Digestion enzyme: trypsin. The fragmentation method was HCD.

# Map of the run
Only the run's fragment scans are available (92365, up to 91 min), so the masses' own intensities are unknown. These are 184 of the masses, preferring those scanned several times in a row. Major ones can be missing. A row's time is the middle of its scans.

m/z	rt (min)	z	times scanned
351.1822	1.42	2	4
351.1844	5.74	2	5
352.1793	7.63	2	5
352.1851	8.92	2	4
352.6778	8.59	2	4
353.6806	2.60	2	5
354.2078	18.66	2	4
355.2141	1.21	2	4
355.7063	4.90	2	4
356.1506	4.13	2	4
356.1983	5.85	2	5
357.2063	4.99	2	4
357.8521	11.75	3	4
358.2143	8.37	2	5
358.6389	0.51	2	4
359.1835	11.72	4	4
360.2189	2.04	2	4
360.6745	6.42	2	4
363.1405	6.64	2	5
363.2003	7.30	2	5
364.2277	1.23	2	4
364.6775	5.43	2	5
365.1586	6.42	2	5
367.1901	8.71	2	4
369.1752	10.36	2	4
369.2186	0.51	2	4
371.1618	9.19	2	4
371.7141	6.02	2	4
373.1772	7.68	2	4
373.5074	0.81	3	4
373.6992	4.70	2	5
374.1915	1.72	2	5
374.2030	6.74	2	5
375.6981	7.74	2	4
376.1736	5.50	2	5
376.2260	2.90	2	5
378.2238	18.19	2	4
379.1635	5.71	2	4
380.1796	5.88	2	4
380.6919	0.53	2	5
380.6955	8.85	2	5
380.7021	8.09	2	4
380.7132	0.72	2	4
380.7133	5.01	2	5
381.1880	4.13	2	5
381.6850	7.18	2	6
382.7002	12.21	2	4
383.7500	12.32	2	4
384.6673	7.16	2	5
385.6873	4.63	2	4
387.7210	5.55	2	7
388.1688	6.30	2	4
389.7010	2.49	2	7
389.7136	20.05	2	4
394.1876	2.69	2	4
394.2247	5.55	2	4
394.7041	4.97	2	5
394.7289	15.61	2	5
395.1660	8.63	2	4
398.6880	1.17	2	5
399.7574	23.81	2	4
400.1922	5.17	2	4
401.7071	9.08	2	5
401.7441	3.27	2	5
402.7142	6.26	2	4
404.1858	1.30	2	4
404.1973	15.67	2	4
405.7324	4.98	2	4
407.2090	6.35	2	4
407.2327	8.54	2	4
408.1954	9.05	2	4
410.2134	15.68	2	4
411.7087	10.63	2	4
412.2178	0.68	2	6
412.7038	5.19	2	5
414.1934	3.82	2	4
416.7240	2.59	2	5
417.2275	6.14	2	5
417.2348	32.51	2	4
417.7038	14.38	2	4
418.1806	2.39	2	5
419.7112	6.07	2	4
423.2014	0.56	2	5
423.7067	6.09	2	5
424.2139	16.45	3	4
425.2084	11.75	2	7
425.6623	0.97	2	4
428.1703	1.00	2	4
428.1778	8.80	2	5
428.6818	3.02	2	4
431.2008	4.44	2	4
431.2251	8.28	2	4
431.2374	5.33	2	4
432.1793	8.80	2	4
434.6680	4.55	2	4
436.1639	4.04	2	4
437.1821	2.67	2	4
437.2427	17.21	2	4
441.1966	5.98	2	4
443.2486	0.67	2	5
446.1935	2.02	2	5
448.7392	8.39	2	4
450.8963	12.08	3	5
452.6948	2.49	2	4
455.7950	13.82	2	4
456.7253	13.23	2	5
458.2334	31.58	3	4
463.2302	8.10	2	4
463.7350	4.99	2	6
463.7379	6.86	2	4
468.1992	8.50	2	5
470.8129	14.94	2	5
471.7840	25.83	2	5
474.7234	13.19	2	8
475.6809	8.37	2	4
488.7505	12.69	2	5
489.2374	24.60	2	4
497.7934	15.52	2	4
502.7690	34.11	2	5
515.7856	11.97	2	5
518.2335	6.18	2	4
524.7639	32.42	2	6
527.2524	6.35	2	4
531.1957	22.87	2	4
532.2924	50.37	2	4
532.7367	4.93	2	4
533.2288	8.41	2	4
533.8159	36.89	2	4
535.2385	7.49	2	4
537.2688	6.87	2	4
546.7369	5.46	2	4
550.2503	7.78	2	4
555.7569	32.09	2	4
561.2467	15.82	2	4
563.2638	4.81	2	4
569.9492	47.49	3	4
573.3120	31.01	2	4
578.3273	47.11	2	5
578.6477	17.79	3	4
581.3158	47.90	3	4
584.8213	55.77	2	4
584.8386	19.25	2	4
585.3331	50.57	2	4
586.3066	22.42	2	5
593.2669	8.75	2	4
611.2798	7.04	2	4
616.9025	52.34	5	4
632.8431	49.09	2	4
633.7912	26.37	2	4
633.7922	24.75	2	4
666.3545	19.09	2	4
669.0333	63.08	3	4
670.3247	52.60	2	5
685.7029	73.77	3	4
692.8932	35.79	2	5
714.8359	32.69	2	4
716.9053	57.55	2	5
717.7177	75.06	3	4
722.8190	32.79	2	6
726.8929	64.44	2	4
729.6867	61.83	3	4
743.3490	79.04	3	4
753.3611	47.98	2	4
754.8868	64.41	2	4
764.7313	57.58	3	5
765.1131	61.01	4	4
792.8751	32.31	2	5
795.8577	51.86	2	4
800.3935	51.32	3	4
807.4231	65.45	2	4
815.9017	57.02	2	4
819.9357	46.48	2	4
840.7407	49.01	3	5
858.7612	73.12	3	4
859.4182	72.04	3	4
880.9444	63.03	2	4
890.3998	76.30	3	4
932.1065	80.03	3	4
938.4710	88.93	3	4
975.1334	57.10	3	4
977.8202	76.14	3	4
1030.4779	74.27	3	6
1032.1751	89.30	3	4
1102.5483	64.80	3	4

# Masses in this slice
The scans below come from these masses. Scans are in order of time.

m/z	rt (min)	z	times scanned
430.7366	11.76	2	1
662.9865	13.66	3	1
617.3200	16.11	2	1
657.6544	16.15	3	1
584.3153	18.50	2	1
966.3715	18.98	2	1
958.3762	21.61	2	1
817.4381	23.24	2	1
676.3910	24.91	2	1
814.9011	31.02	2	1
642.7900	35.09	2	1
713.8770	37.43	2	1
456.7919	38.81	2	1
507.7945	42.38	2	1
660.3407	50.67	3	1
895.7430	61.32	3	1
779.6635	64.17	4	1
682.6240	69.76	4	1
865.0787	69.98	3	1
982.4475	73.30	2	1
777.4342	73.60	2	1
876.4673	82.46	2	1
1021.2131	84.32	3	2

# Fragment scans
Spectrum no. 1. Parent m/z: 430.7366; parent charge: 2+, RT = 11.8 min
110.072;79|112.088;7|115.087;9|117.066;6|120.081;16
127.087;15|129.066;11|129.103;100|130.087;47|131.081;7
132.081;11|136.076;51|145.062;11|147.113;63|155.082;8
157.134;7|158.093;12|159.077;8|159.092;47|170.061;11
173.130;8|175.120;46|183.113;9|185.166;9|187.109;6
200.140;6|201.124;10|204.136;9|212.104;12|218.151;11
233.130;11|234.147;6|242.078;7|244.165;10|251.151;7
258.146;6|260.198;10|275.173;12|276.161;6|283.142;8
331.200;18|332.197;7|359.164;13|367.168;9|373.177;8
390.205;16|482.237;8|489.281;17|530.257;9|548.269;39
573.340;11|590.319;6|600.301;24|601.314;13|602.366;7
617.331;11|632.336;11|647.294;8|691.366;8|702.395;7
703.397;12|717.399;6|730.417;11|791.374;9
Best candidate: unknown

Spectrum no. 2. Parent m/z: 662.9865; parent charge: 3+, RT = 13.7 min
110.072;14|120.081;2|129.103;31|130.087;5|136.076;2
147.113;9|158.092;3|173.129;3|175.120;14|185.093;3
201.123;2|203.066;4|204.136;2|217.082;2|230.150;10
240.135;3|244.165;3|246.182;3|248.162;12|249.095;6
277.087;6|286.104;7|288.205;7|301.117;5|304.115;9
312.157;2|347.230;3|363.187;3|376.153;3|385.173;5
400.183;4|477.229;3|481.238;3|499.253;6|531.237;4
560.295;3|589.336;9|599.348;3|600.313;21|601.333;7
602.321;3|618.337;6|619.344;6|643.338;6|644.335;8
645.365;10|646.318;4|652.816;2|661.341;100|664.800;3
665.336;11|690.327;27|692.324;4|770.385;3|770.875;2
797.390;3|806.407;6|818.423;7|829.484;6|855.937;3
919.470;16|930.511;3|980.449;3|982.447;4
Best candidate: M[Oxidation]EVATDEQHTPIKQDTK
Assignment confidence: 99%
Identified fragments:
- y1, 147.113
- y2, 248.162
- y3, 363.187
- y5, 619.344
- y7, 829.484
- y8, 930.511
- y13++, 770.875
- y14++, 806.407
- y15++, 855.937
- b2, 277.087
- b3, 376.153
- y1-H2O, 129.103
- y1-NH3, 130.087
- y2-H2O, 230.150
- y5-H2O, 601.333
- y5-NH3, 602.321
- y14-H2O++, 797.390
- b3-CH4SO, 312.157
- a2, 249.095
- immonium H, 110.072

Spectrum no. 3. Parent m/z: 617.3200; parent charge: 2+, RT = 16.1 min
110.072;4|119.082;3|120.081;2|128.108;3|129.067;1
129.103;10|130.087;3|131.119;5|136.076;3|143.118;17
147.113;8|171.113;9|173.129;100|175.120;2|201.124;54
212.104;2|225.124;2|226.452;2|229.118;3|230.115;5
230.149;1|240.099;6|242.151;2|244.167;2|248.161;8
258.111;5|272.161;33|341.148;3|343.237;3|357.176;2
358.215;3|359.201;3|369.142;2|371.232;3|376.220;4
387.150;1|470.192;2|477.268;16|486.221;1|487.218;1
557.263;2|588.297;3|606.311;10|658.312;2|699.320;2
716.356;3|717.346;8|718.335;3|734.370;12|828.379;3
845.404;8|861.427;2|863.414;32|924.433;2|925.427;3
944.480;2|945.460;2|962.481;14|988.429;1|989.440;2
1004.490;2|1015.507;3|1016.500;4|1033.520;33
Best candidate: SIAVEQETQTK
Assignment confidence: 99%
Identified fragments:
- y1, 147.113
- y2, 248.161
- y3, 376.220
- y4, 477.268
- y5, 606.311
- y6, 734.370
- y7, 863.414
- y8, 962.481
- y9, 1033.520
- b2, 201.124
- b3, 272.161
- b4, 371.232
- y1-H2O, 129.103
- y1-NH3, 130.087
- y2-H2O, 230.149
- y5-H2O, 588.297
- y6-H2O, 716.356
- y6-NH3, 717.346
- y7-H2O, 845.404
- y8-H2O, 944.480
- y8-NH3, 945.460
- y9-H2O, 1015.507
- y9-NH3, 1016.500
- a2, 173.129
- a3, 244.167
- a4, 343.237
- internal AV-CO, 143.118
- internal AV, 171.113
- internal TQ-H2O, 212.104
- internal VE, 229.118
- internal TQ, 230.115
- internal EQ-H2O, 240.099
- internal EQ, 258.111
- internal VEQ, 357.176
- internal EQE-H2O, 369.142
- internal EQE, 387.150
- internal VEQE, 486.221
- internal QETQ, 487.218

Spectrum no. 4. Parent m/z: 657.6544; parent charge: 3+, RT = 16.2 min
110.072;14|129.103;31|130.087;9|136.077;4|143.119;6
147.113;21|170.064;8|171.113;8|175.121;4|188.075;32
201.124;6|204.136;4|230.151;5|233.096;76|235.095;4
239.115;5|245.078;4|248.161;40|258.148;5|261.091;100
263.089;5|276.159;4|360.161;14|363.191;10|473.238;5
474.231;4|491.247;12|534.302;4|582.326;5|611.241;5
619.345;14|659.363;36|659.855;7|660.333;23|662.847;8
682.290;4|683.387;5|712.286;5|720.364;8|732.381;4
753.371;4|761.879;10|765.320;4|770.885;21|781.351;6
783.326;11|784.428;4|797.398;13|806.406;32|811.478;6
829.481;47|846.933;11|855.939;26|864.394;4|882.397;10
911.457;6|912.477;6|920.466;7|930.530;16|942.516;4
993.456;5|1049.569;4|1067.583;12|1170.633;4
Relative to scan 2, the neutral mass is about 16.00 Da lighter. The peaks in common include scan 2's y2, y3, y5, y7, y8, y13++, y14++ and y15++. Shifted by that mass: that scan's b2 to 261.091, b3 to 360.161.
Best candidate: MEVATDEQHTPIKQDTK
Assignment confidence: 99%
Identified fragments:
- y1, 147.113
- y2, 248.161
- y3, 363.191
- y4, 491.247
- y5, 619.345
- y7, 829.481
- y8, 930.530
- y9, 1067.583
- y9++, 534.302
- y11++, 662.847
- y12++, 720.364
- y13++, 770.885
- y14++, 806.406
- y15++, 855.939
- y16++, 920.466
- b2, 261.091
- b3, 360.161
- y1-H2O, 129.103
- y1-NH3, 130.087
- y2-H2O, 230.151
- y4-H2O, 473.238
- y7-H2O, 811.478
- y9-H2O, 1049.569
- y13-H2O++, 761.879
- y14-H2O++, 797.398
- y15-H2O++, 846.933
- y16-H2O++, 911.457
- a2, 233.096
- internal VA-CO, 143.119
- internal VA, 171.113
- internal HT, 239.115
- internal DE, 245.078
- internal PIKQD, 582.326
- immonium H, 110.072

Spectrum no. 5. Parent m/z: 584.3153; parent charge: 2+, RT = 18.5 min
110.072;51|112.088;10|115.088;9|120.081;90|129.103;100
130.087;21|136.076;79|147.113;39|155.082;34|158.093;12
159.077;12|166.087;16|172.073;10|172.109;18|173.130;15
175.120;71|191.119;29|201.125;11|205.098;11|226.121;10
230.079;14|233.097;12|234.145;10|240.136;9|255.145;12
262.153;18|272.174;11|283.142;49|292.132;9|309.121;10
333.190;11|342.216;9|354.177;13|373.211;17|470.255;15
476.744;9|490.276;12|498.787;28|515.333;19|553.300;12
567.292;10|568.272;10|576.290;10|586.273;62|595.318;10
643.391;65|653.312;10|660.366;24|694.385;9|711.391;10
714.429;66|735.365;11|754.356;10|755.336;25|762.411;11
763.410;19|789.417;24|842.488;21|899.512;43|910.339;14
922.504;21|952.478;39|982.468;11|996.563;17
Best candidate: GNPGQAGAGAVIR
Assignment confidence: 99%
Identified fragments:
- y1, 175.120
- y5, 515.333
- y7, 643.391
- y8, 714.429
- y9, 842.488
- y10, 899.512
- y11, 996.563
- y11++, 498.787
- b2, 172.073
- y1-NH3, 158.093
- y11-NH3++, 490.276
- b4-NH3, 309.121
- internal PGQ, 283.142
- internal PGQA, 354.177
- immonium R-NH3, 112.088

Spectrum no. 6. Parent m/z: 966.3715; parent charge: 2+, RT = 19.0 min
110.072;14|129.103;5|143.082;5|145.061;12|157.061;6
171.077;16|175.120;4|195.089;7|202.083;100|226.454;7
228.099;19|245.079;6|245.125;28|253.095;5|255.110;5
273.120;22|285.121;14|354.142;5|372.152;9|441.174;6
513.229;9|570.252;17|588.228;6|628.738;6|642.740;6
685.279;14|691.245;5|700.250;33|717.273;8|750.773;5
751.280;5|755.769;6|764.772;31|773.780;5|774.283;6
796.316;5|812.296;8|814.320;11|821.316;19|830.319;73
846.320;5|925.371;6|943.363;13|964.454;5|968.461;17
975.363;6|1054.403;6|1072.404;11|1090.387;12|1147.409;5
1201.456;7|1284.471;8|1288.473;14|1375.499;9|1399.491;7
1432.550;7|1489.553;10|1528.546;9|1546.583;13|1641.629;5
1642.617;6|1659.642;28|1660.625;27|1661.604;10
Best candidate: SGGAP[Oxidation]GGGSSEEEEDGHDEL
Assignment confidence: 90%
Identified fragments:
- y4, 513.229
- y5, 570.252
- y6, 685.279
- y7, 814.320
- y8, 943.363
- y9, 1072.404
- y10, 1201.456
- y11, 1288.473
- y12, 1375.499
- y13, 1432.550
- y14, 1489.553
- y15, 1546.583
- y15++, 773.780
- y16, 1659.642
- y16++, 830.319
- b2, 145.061
- b3, 202.083
- b4, 273.120
- y7-H2O, 796.316
- y8-H2O, 925.371
- y9-H2O, 1054.403
- y15-H2O, 1528.546
- y15-H2O++, 764.772
- y16-H2O, 1641.629
- y16-H2O++, 821.316
- b4-H2O, 255.110
- a4, 245.125
- internal P[Oxidation]G-CO, 143.082
- internal P[Oxidation]G, 171.077
- internal GH, 195.089
- internal P[Oxidation]GG, 228.099
- internal ED, 245.079
- internal HD, 253.095
- internal P[Oxidation]GGG, 285.121
- internal P[Oxidation]GGGS, 372.152
- immonium H, 110.072
- y15++ 13C, 774.283

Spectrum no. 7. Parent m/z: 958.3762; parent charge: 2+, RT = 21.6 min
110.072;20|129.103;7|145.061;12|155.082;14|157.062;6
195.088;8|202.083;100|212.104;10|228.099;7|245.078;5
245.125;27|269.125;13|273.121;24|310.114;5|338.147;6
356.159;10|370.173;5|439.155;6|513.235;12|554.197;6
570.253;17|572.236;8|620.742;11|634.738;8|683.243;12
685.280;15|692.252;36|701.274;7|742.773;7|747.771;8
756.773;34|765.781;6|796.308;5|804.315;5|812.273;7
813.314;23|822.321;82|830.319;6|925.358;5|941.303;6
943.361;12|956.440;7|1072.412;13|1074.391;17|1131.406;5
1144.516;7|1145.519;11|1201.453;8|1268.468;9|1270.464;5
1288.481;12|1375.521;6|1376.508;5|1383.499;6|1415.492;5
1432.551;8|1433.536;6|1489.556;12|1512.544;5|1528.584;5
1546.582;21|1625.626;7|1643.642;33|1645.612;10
Relative to scan 6, this peptide measures about 15.99 Da lighter. The peaks in common include scan 6's y8, y9, y10, y11, y12, y13, y14 and y15. Moved by the same mass, divided by the ion's charge: that scan's y16 to 1643.642, y16++ to 822.321.
Best candidate: SGGAPGGGSSEEEEDGHDEL
Assignment confidence: 99%
Identified fragments:
- y4, 513.235
- y5, 570.253
- y6, 685.280
- y8, 943.361
- y9, 1072.412
- y10, 1201.453
- y11, 1288.481
- y12, 1375.521
- y13, 1432.551
- y14, 1489.556
- y15, 1546.582
- y16, 1643.642
- y16++, 822.321
- b2, 145.061
- b3, 202.083
- b4, 273.121
- b5, 370.173
- y7-H2O, 796.308
- y8-H2O, 925.358
- y11-H2O, 1270.464
- y15-H2O, 1528.584
- y16-H2O, 1625.626
- y16-H2O++, 813.314
- a4, 245.125
- internal PG, 155.082
- internal GH, 195.088
- internal PGG, 212.104
- internal ED, 245.078
- internal PGGG, 269.125
- internal DGH, 310.114
- internal PGGGS, 356.159
- internal EDGH, 439.155
- immonium H, 110.072

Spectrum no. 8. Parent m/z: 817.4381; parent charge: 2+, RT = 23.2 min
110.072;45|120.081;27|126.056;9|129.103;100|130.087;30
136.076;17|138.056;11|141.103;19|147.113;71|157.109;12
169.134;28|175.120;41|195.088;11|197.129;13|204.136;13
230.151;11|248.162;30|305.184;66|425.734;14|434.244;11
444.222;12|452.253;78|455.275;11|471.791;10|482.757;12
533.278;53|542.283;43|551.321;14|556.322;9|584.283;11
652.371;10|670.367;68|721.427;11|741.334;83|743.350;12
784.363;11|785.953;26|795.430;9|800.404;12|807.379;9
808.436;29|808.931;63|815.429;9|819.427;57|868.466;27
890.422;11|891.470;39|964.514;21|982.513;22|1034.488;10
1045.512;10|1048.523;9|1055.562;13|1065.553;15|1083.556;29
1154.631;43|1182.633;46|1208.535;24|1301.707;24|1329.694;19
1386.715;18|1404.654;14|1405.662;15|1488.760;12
Best candidate: RQAVTNPTNTVFGTK
Assignment confidence: 99%
Identified fragments:
- y1, 147.113
- y2, 248.162
- y3, 305.184
- y4, 452.253
- y5, 551.321
- y6, 652.371
- y9, 964.514
- y9++, 482.757
- b4, 455.275
- b5, 556.322
- b6, 670.367
- b8, 868.466
- b9, 982.513
- b10, 1083.556
- b10++, 542.283
- b11, 1182.633
- b12, 1329.694
- b13, 1386.715
- y1-H2O, 129.103
- y1-NH3, 130.087
- y2-H2O, 230.151
- y4-H2O, 434.244
- b8-H2O++, 425.734
- b10-H2O, 1065.553
- b10-H2O++, 533.278
- a10, 1055.562
- a11, 1154.631
- a12, 1301.707
- parent-H2O++, 808.436
- parent-NH3++, 808.931
- immonium F, 120.081

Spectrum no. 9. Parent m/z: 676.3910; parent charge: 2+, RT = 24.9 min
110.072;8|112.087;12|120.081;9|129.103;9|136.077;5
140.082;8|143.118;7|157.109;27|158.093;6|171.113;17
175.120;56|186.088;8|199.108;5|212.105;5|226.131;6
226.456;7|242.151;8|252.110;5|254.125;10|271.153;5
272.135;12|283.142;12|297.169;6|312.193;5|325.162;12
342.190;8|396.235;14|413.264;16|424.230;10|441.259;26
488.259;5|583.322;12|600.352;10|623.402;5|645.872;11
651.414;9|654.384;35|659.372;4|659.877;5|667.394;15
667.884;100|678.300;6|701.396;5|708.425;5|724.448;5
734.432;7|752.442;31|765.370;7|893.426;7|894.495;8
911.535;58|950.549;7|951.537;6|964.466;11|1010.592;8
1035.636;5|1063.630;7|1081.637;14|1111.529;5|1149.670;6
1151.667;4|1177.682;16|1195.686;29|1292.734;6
Best candidate: RNAVPITPTLNR
Assignment confidence: 99%
Identified fragments:
- y1, 175.120
- y5, 600.352
- y6, 701.396
- y8, 911.535
- y9, 1010.592
- y10, 1081.637
- y11, 1195.686
- b2, 271.153
- b3, 342.190
- b4, 441.259
- b7, 752.442
- b9, 950.549
- b10, 1063.630
- b11, 1177.682
- y1-H2O, 157.109
- y1-NH3, 158.093
- y2-NH3, 272.135
- y5-NH3, 583.322
- b2-NH3, 254.125
- b3-NH3, 325.162
- b4-NH3, 424.230
- b7-H2O, 734.432
- a4, 413.264
- a7, 724.448
- a10, 1035.636
- parent-H2O++, 667.394
- parent-NH3++, 667.884
- internal NA, 186.088
- internal TP, 199.108
- internal PIT, 312.193
- immonium R-NH3, 112.087
Likely co-fragmented peptide: VAAFAQNYANQR [z=2] - b2 171.113, b3 242.151, y4 488.259, y6 765.370, y7 893.426, y8 964.466, y9 1111.529

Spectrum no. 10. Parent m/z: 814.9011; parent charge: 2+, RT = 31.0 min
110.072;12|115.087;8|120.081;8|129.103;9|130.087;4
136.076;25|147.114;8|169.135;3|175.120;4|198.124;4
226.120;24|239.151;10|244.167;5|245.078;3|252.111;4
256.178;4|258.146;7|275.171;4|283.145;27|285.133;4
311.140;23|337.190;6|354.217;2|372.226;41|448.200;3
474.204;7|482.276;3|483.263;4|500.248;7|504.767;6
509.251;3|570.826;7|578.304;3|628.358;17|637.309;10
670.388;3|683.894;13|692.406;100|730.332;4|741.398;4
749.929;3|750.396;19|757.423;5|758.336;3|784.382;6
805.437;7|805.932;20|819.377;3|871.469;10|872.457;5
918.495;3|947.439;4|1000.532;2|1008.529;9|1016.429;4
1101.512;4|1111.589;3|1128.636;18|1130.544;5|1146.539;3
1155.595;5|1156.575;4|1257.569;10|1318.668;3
Best candidate: YFYFHNSGLQPQK
Assignment confidence: 90%
Identified fragments:
- y1, 147.114
- y2, 275.171
- y3, 372.226
- y6, 670.388
- y7, 757.423
- y8, 871.469
- y9, 1008.529
- y9++, 504.767
- y10, 1155.595
- y10++, 578.304
- y11, 1318.668
- b2, 311.140
- b3, 474.204
- b5, 758.336
- b8, 1016.429
- b10, 1257.569
- y1-H2O, 129.103
- y1-NH3, 130.087
- y2-NH3, 258.146
- y3-H2O, 354.217
- y4-H2O, 482.276
- y4-NH3, 483.263
- a2, 283.145
- internal YFH, 448.200
- immonium H, 110.072
- immonium F, 120.081
- immonium Y, 136.076

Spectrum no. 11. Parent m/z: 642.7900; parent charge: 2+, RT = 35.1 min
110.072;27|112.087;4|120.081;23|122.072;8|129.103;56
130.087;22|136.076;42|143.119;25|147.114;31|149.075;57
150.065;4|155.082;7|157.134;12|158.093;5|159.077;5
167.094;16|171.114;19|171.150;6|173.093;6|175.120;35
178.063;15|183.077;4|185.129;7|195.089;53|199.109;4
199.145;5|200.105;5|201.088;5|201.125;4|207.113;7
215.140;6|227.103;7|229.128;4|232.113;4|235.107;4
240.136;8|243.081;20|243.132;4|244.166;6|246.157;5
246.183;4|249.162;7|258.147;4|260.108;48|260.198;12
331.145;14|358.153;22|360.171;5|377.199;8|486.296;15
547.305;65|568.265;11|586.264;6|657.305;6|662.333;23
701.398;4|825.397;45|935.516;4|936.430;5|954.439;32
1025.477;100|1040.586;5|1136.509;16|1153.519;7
Best candidate: MQAEYDGLMAR
Assignment confidence: 99%
Identified fragments:
- y1, 175.120
- y2, 246.157
- y3, 377.199
- y5, 547.305
- y6, 662.333
- y7, 825.397
- y8, 954.439
- y9, 1025.477
- b2, 260.108
- b3, 331.145
- y1-NH3, 158.093
- y2-NH3, 229.128
- y3-NH3, 360.171
- y8-H2O, 936.430
- y10-NH3, 1136.509
- y10-H2O++, 568.265
- b2-NH3, 243.081
- a2, 232.113
- internal GL-CO, 143.119
- internal GL, 171.114
- internal AE-CO, 173.093
- internal AE-H2O, 183.077
- internal QA, 200.105
- internal AE, 201.088
- immonium R-NH3, 112.087
- immonium Y, 136.076

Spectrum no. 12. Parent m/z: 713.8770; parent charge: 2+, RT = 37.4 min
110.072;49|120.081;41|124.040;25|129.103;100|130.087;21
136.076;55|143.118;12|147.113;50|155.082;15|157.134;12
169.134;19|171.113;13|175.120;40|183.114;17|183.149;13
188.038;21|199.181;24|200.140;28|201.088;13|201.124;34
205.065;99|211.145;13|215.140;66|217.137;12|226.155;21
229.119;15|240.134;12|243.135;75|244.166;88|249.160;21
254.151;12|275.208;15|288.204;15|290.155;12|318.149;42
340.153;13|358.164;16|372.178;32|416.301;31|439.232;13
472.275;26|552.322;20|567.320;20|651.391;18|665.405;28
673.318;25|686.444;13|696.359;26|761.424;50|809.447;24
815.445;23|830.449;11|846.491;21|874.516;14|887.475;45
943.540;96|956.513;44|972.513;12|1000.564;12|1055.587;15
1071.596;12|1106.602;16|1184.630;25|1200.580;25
Best candidate: LEEVFLEYEKK
Assignment confidence: 99%
Identified fragments:
- y1, 147.113
- y2, 275.208
- y4, 567.320
- y5, 696.359
- y6, 809.447
- y7, 956.513
- y8, 1055.587
- y9, 1184.630
- b2, 243.135
- b3, 372.178
- y1-H2O, 129.103
- y1-NH3, 130.087
- a2, 215.140
- internal EEV-H2O, 340.153
- internal EEV, 358.164
- immonium F, 120.081
- immonium Y, 136.076

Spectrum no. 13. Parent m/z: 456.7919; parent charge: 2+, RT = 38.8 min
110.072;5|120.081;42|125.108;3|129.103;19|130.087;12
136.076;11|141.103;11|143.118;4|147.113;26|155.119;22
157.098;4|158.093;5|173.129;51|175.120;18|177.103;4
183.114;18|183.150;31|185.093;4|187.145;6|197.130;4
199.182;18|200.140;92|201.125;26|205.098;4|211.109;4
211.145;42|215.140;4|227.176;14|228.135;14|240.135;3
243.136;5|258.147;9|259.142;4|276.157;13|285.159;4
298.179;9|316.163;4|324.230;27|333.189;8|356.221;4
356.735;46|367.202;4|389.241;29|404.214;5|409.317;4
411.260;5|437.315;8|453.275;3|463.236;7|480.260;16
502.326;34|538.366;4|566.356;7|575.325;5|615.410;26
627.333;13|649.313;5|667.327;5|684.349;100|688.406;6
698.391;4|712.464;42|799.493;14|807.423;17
Best candidate: ISPLILEK
Assignment confidence: 99%
Identified fragments:
- y1, 147.113
- y2, 276.157
- y3, 389.241
- y4, 502.326
- y5, 615.410
- y6, 712.464
- y6++, 356.735
- y7, 799.493
- b2, 201.125
- b3, 298.179
- b4, 411.260
- y1-H2O, 129.103
- y1-NH3, 130.087
- y2-H2O, 258.147
- b2-H2O, 183.114
- a2, 173.129
- internal PLI, 324.230
- internal ILE, 356.221
- internal PLIL, 437.315
- internal PLILE, 566.356
Likely co-fragmented peptide: NIGFFGTR [z=2] - y1 175.120, b2 228.135, b3 285.159, y3 333.189, y4 480.260, y6 684.349

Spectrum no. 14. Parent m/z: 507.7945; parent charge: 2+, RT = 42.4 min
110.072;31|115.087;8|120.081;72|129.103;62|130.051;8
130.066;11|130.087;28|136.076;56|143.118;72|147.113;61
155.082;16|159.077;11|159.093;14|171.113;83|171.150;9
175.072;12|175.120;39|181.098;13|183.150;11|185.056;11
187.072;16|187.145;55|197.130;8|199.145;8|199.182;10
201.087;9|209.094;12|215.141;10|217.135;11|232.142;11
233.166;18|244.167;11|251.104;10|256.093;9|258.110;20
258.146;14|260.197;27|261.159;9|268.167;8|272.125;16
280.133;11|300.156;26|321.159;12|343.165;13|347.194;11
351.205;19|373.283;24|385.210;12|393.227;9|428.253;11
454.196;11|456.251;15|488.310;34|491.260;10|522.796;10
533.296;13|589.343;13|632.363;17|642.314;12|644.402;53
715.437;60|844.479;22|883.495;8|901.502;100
Best candidate: LGEAGVDLLK
Assignment confidence: 99%
Identified fragments:
- y1, 147.113
- y2, 260.197
- y3, 373.283
- y4, 488.310
- y6, 644.402
- y7, 715.437
- y8, 844.479
- y9, 901.502
- b2, 171.113
- b3, 300.156
- b7, 642.314
- y1-H2O, 129.103
- y1-NH3, 130.087
- y9-H2O, 883.495
- a2, 143.118
- internal GE-CO, 159.077
- internal GE, 187.072
- internal EA, 201.087
- internal GEA, 258.110
- internal GVD, 272.125
- internal AGVD, 343.165
- internal GVDL, 385.210

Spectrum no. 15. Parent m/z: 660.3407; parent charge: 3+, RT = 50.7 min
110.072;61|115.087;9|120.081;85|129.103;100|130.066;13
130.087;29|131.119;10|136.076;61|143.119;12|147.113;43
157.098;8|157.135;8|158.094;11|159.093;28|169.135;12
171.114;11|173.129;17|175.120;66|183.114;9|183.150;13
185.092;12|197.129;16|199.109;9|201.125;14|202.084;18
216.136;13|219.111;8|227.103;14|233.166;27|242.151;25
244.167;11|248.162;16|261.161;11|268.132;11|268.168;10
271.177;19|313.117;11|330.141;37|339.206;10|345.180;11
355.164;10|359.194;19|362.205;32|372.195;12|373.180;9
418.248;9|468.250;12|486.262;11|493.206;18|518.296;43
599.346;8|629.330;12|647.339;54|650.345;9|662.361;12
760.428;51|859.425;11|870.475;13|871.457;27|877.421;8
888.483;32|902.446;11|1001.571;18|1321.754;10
Best candidate: SNQYPSTSLIQIEGVNTK
Assignment confidence: 99%
Identified fragments:
- y1, 147.113
- y2, 248.162
- y3, 362.205
- y5, 518.296
- y6, 647.339
- y7, 760.428
- y8, 888.483
- y9, 1001.571
- b2, 202.084
- b3, 330.141
- b4, 493.206
- y1-H2O, 129.103
- y1-NH3, 130.087
- y3-NH3, 345.180
- y6-H2O, 629.330
- y8-H2O, 870.475
- y8-NH3, 871.457
- b3-NH3, 313.117
- internal PSTSL, 486.262
- internal PSTSLI, 599.346
- immonium Y, 136.076

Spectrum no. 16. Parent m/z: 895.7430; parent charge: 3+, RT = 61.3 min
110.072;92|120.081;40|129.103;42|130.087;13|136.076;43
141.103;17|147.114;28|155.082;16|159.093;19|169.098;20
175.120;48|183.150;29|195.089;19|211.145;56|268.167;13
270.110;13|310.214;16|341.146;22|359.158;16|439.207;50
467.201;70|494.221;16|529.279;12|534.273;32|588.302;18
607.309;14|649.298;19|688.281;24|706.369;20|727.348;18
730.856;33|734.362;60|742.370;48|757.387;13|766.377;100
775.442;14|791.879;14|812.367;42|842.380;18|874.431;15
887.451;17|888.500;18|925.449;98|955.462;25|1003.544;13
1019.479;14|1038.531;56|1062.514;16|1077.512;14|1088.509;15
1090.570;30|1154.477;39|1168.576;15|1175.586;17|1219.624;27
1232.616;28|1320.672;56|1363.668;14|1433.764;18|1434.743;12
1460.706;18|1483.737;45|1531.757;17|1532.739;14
Best candidate: no reliable match

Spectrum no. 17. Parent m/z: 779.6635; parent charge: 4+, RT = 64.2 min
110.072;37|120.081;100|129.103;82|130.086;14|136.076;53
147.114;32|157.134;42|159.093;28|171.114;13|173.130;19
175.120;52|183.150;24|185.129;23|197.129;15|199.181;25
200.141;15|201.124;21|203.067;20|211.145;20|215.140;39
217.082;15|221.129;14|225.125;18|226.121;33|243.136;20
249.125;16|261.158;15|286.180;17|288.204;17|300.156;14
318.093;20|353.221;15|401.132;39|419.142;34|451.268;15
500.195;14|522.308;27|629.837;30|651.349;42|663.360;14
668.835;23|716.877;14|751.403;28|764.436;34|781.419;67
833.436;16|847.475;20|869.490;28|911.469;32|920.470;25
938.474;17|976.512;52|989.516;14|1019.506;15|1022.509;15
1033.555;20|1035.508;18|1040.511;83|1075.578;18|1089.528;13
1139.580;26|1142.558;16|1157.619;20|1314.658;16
Best candidate: ALADKYPSENLLLVTHGEGVGSIFTELNK
Assignment confidence: 90%
Identified fragments:
- y1, 147.114
- y2, 261.158
- y6, 751.403
- b2, 185.129
- b10, 1089.528
- b14++, 764.436
- b18++, 976.512
- b18+++, 651.349
- y1-H2O, 129.103
- y1-NH3, 130.086
- a2, 157.134
- internal LAD, 300.156
- internal LVTH, 451.268
- immonium H, 110.072
- immonium F, 120.081
- immonium Y, 136.076

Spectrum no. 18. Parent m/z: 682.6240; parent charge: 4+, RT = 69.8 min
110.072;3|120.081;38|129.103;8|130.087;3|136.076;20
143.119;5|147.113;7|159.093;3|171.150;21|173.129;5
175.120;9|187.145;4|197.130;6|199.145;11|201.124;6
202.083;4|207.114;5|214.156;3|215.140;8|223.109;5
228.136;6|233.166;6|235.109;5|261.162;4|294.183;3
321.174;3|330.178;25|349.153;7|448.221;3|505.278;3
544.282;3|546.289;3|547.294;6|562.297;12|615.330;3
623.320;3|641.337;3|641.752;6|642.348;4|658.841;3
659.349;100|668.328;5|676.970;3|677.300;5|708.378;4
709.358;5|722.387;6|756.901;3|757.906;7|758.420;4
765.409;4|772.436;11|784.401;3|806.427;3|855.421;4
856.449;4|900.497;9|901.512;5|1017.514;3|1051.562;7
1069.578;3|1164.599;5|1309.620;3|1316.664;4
Best candidate: VVSNFIAQAIRDEALTVQLPGTQTR
Assignment confidence: 90%
Identified fragments:
- y1, 175.120
- y4, 505.278
- y5, 562.297
- y6, 659.349
- y6++, 330.178
- y7, 772.436
- y8, 900.497
- b2, 199.145
- b5, 547.294
- b13++, 722.387
- b14++, 757.906
- y5-H2O, 544.282
- y6-H2O, 641.337
- y6-H2O++, 321.174
- a2, 171.150
- internal TV-CO, 173.129
- internal LT-CO, 187.145
- internal LT-H2O, 197.130
- internal TV, 201.124
- internal SN, 202.083
- internal LT, 215.140
- internal VQ, 228.136
- internal FI-CO, 233.166
- internal FI, 261.162
- internal SNF, 349.153
- internal VSNF, 448.221
- immonium F, 120.081

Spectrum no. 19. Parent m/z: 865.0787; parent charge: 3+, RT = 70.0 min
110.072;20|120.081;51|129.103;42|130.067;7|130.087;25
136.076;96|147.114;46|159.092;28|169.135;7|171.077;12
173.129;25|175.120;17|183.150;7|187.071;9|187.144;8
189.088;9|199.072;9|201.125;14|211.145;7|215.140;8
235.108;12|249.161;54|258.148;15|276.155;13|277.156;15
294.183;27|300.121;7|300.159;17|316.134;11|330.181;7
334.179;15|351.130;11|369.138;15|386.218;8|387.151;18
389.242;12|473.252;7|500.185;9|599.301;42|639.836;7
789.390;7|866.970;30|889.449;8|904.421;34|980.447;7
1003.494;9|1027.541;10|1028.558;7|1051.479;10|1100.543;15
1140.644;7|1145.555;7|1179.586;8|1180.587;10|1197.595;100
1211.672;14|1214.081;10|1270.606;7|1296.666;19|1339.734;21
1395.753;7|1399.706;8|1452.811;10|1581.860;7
Best candidate: ESTSMWELSFVVPPNHETLDFK
Assignment confidence: 90%
Identified fragments:
- y1, 147.114
- y2, 294.183
- y7, 889.449
- y8, 1003.494
- y9, 1100.543
- y10, 1197.595
- y10++, 599.301
- y11, 1296.666
- y1-H2O, 129.103
- y1-NH3, 130.087
- y2-NH3, 277.156
- y10-H2O, 1179.586
- y11-H2O++, 639.836
- b2-H2O, 199.072
- b3-H2O, 300.121
- b4-H2O, 387.151
- a2, 189.088
- internal LS-CO, 173.129
- internal TL-CO, 187.144
- internal LS, 201.125
- internal TL, 215.140
- internal SF, 235.108
- internal SFV, 334.179
- immonium H, 110.072
- immonium F, 120.081
- immonium W, 159.092
- y10-H2O 13C, 1180.587

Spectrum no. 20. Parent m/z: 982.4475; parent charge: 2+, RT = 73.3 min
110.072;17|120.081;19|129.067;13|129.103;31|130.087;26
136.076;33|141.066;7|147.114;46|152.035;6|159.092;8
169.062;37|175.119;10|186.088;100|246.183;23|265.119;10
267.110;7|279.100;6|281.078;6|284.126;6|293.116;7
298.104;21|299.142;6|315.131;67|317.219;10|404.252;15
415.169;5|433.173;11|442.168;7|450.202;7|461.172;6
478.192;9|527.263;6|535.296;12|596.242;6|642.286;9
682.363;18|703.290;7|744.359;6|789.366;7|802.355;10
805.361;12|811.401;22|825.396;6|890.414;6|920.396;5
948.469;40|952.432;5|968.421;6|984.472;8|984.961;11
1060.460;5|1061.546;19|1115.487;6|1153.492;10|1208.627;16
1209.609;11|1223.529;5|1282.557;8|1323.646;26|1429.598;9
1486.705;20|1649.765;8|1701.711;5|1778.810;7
Best candidate: GQEYYDFLHEFMSAVK
Assignment confidence: 99%
Identified fragments:
- y1, 147.114
- y2, 246.183
- y3, 317.219
- y4, 404.252
- y5, 535.296
- y6, 682.363
- y7, 811.401
- y8, 948.469
- y9, 1061.546
- y10, 1208.627
- y11, 1323.646
- y12, 1486.705
- y13, 1649.765
- y13++, 825.396
- y14, 1778.810
- b2, 186.088
- b3, 315.131
- b4, 478.192
- b9, 1153.492
- b10, 1282.557
- b11, 1429.598
- y1-H2O, 129.103
- y1-NH3, 130.087
- b2-NH3, 169.062
- b3-NH3, 298.104
- b4-NH3, 461.172
- b14-NH3, 1701.711
- a4, 450.202
- internal EY-CO, 265.119
- internal HE, 267.110
- internal YD, 279.100
- internal EY, 293.116
- internal FLHE, 527.263
- immonium H, 110.072
- immonium F, 120.081
- immonium Y, 136.076

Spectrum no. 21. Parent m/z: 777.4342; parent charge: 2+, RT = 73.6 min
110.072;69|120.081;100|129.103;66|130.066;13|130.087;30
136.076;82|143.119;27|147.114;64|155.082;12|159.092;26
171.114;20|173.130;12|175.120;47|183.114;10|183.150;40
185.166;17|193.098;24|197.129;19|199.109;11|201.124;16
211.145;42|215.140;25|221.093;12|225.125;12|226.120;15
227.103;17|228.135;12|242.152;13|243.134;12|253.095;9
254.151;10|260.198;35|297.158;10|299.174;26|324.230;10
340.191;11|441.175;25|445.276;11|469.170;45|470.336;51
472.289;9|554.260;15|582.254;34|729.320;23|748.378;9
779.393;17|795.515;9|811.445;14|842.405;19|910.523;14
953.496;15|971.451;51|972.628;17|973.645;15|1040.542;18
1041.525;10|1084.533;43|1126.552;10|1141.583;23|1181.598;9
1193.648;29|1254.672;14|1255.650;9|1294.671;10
Best candidate: DTDHLFLELPLLK
Assignment confidence: 99%
Identified fragments:
- y1, 147.114
- y2, 260.198
- y4, 470.336
- b4, 469.170
- b5, 582.254
- b6, 729.320
- b7, 842.405
- b8, 971.451
- b9, 1084.533
- b10, 1181.598
- b11, 1294.671
- y1-H2O, 129.103
- y1-NH3, 130.087
- a4, 441.175
- a5, 554.260
- internal LPL, 324.230
- immonium H, 110.072
- immonium F, 120.081

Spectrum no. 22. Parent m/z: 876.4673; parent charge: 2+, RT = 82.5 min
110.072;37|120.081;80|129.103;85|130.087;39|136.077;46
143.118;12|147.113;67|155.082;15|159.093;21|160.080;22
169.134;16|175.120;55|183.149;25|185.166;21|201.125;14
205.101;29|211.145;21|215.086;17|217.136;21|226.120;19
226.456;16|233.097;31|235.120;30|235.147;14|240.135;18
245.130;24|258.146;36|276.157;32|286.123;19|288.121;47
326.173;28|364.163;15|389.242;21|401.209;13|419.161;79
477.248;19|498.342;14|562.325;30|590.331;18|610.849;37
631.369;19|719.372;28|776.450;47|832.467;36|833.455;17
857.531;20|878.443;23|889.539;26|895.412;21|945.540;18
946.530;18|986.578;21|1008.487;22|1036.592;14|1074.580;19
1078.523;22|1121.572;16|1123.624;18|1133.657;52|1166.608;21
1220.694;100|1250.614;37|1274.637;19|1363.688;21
Best candidate: MTADLPHELIELLEK
Assignment confidence: 99%
Identified fragments:
- y1, 147.113
- y2, 276.157
- y3, 389.242
- y5, 631.369
- y7, 857.531
- y8, 986.578
- y9++, 562.325
- y10, 1220.694
- y10++, 610.849
- b2, 233.097
- b4, 419.161
- b9, 1008.487
- b10, 1121.572
- b11, 1250.614
- b12, 1363.688
- y1-H2O, 129.103
- y1-NH3, 130.087
- y2-H2O, 258.146
- b2-H2O, 215.086
- b3-H2O, 286.123
- a2, 205.101
- internal LP-CO, 183.149
- internal LP, 211.145
- internal PH, 235.120
- internal TAD, 288.121
- internal DLP, 326.173
- internal PHE, 364.163
- internal LPHE, 477.248
- internal PHELI, 590.331
- internal PHELIE, 719.372
- immonium H, 110.072

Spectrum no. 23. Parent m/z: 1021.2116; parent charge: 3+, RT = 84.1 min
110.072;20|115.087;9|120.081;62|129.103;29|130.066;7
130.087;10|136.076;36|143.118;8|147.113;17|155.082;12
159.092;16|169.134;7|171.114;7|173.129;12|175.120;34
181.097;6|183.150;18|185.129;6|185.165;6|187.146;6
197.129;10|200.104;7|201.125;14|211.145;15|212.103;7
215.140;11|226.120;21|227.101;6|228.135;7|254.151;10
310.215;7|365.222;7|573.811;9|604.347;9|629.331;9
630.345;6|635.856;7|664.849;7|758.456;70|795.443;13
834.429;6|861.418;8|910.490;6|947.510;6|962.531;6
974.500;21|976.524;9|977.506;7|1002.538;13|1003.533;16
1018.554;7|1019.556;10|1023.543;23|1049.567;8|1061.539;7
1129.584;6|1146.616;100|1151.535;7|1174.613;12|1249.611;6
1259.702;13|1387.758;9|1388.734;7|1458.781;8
Best candidate: EDVRDVFISLTAGSLAQLPSGSTIGTASLR
Assignment confidence: 90%
Identified fragments:
- y1, 175.120
- y6, 604.347
- y10, 962.531
- y11, 1049.567
- y12, 1146.616
- y12++, 573.811
- y13, 1259.702
- y13++, 630.345
- y14, 1387.758
- y15, 1458.781
- b7, 861.418
- b8, 974.500
- b9, 1061.539
- b10, 1174.613
- y12-NH3, 1129.584
- b11-H2O++, 629.331
- b12-H2O++, 664.849
- immonium F, 120.081

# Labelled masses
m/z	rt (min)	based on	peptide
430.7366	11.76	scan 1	unknown
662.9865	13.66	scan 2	M[Oxidation]EVATDEQHTPIKQDTK
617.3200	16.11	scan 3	SIAVEQETQTK
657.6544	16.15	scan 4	MEVATDEQHTPIKQDTK
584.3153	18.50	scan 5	GNPGQAGAGAVIR
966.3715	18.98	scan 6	SGGAP[Oxidation]GGGSSEEEEDGHDEL
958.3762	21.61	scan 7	SGGAPGGGSSEEEEDGHDEL
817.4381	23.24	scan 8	RQAVTNPTNTVFGTK
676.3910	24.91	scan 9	RNAVPITPTLNR
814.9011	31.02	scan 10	YFYFHNSGLQPQK
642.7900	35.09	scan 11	MQAEYDGLMAR
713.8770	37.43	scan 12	LEEVFLEYEKK
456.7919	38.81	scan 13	ISPLILEK
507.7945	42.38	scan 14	LGEAGVDLLK
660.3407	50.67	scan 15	SNQYPSTSLIQIEGVNTK
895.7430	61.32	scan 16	unknown
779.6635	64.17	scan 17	ALADKYPSENLLLVTHGEGVGSIFTELNK
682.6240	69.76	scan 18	VVSNFIAQAIRDEALTVQLPGTQTR
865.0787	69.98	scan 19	ESTSMWELSFVVPPNHETLDFK
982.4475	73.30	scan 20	GQEYYDFLHEFMSAVK
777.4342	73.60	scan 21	DTDHLFLELPLLK
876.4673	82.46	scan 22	MTADLPHELIELLEK
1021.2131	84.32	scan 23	EDVRDVFISLTAGSLAQLPSGSTIGTASLR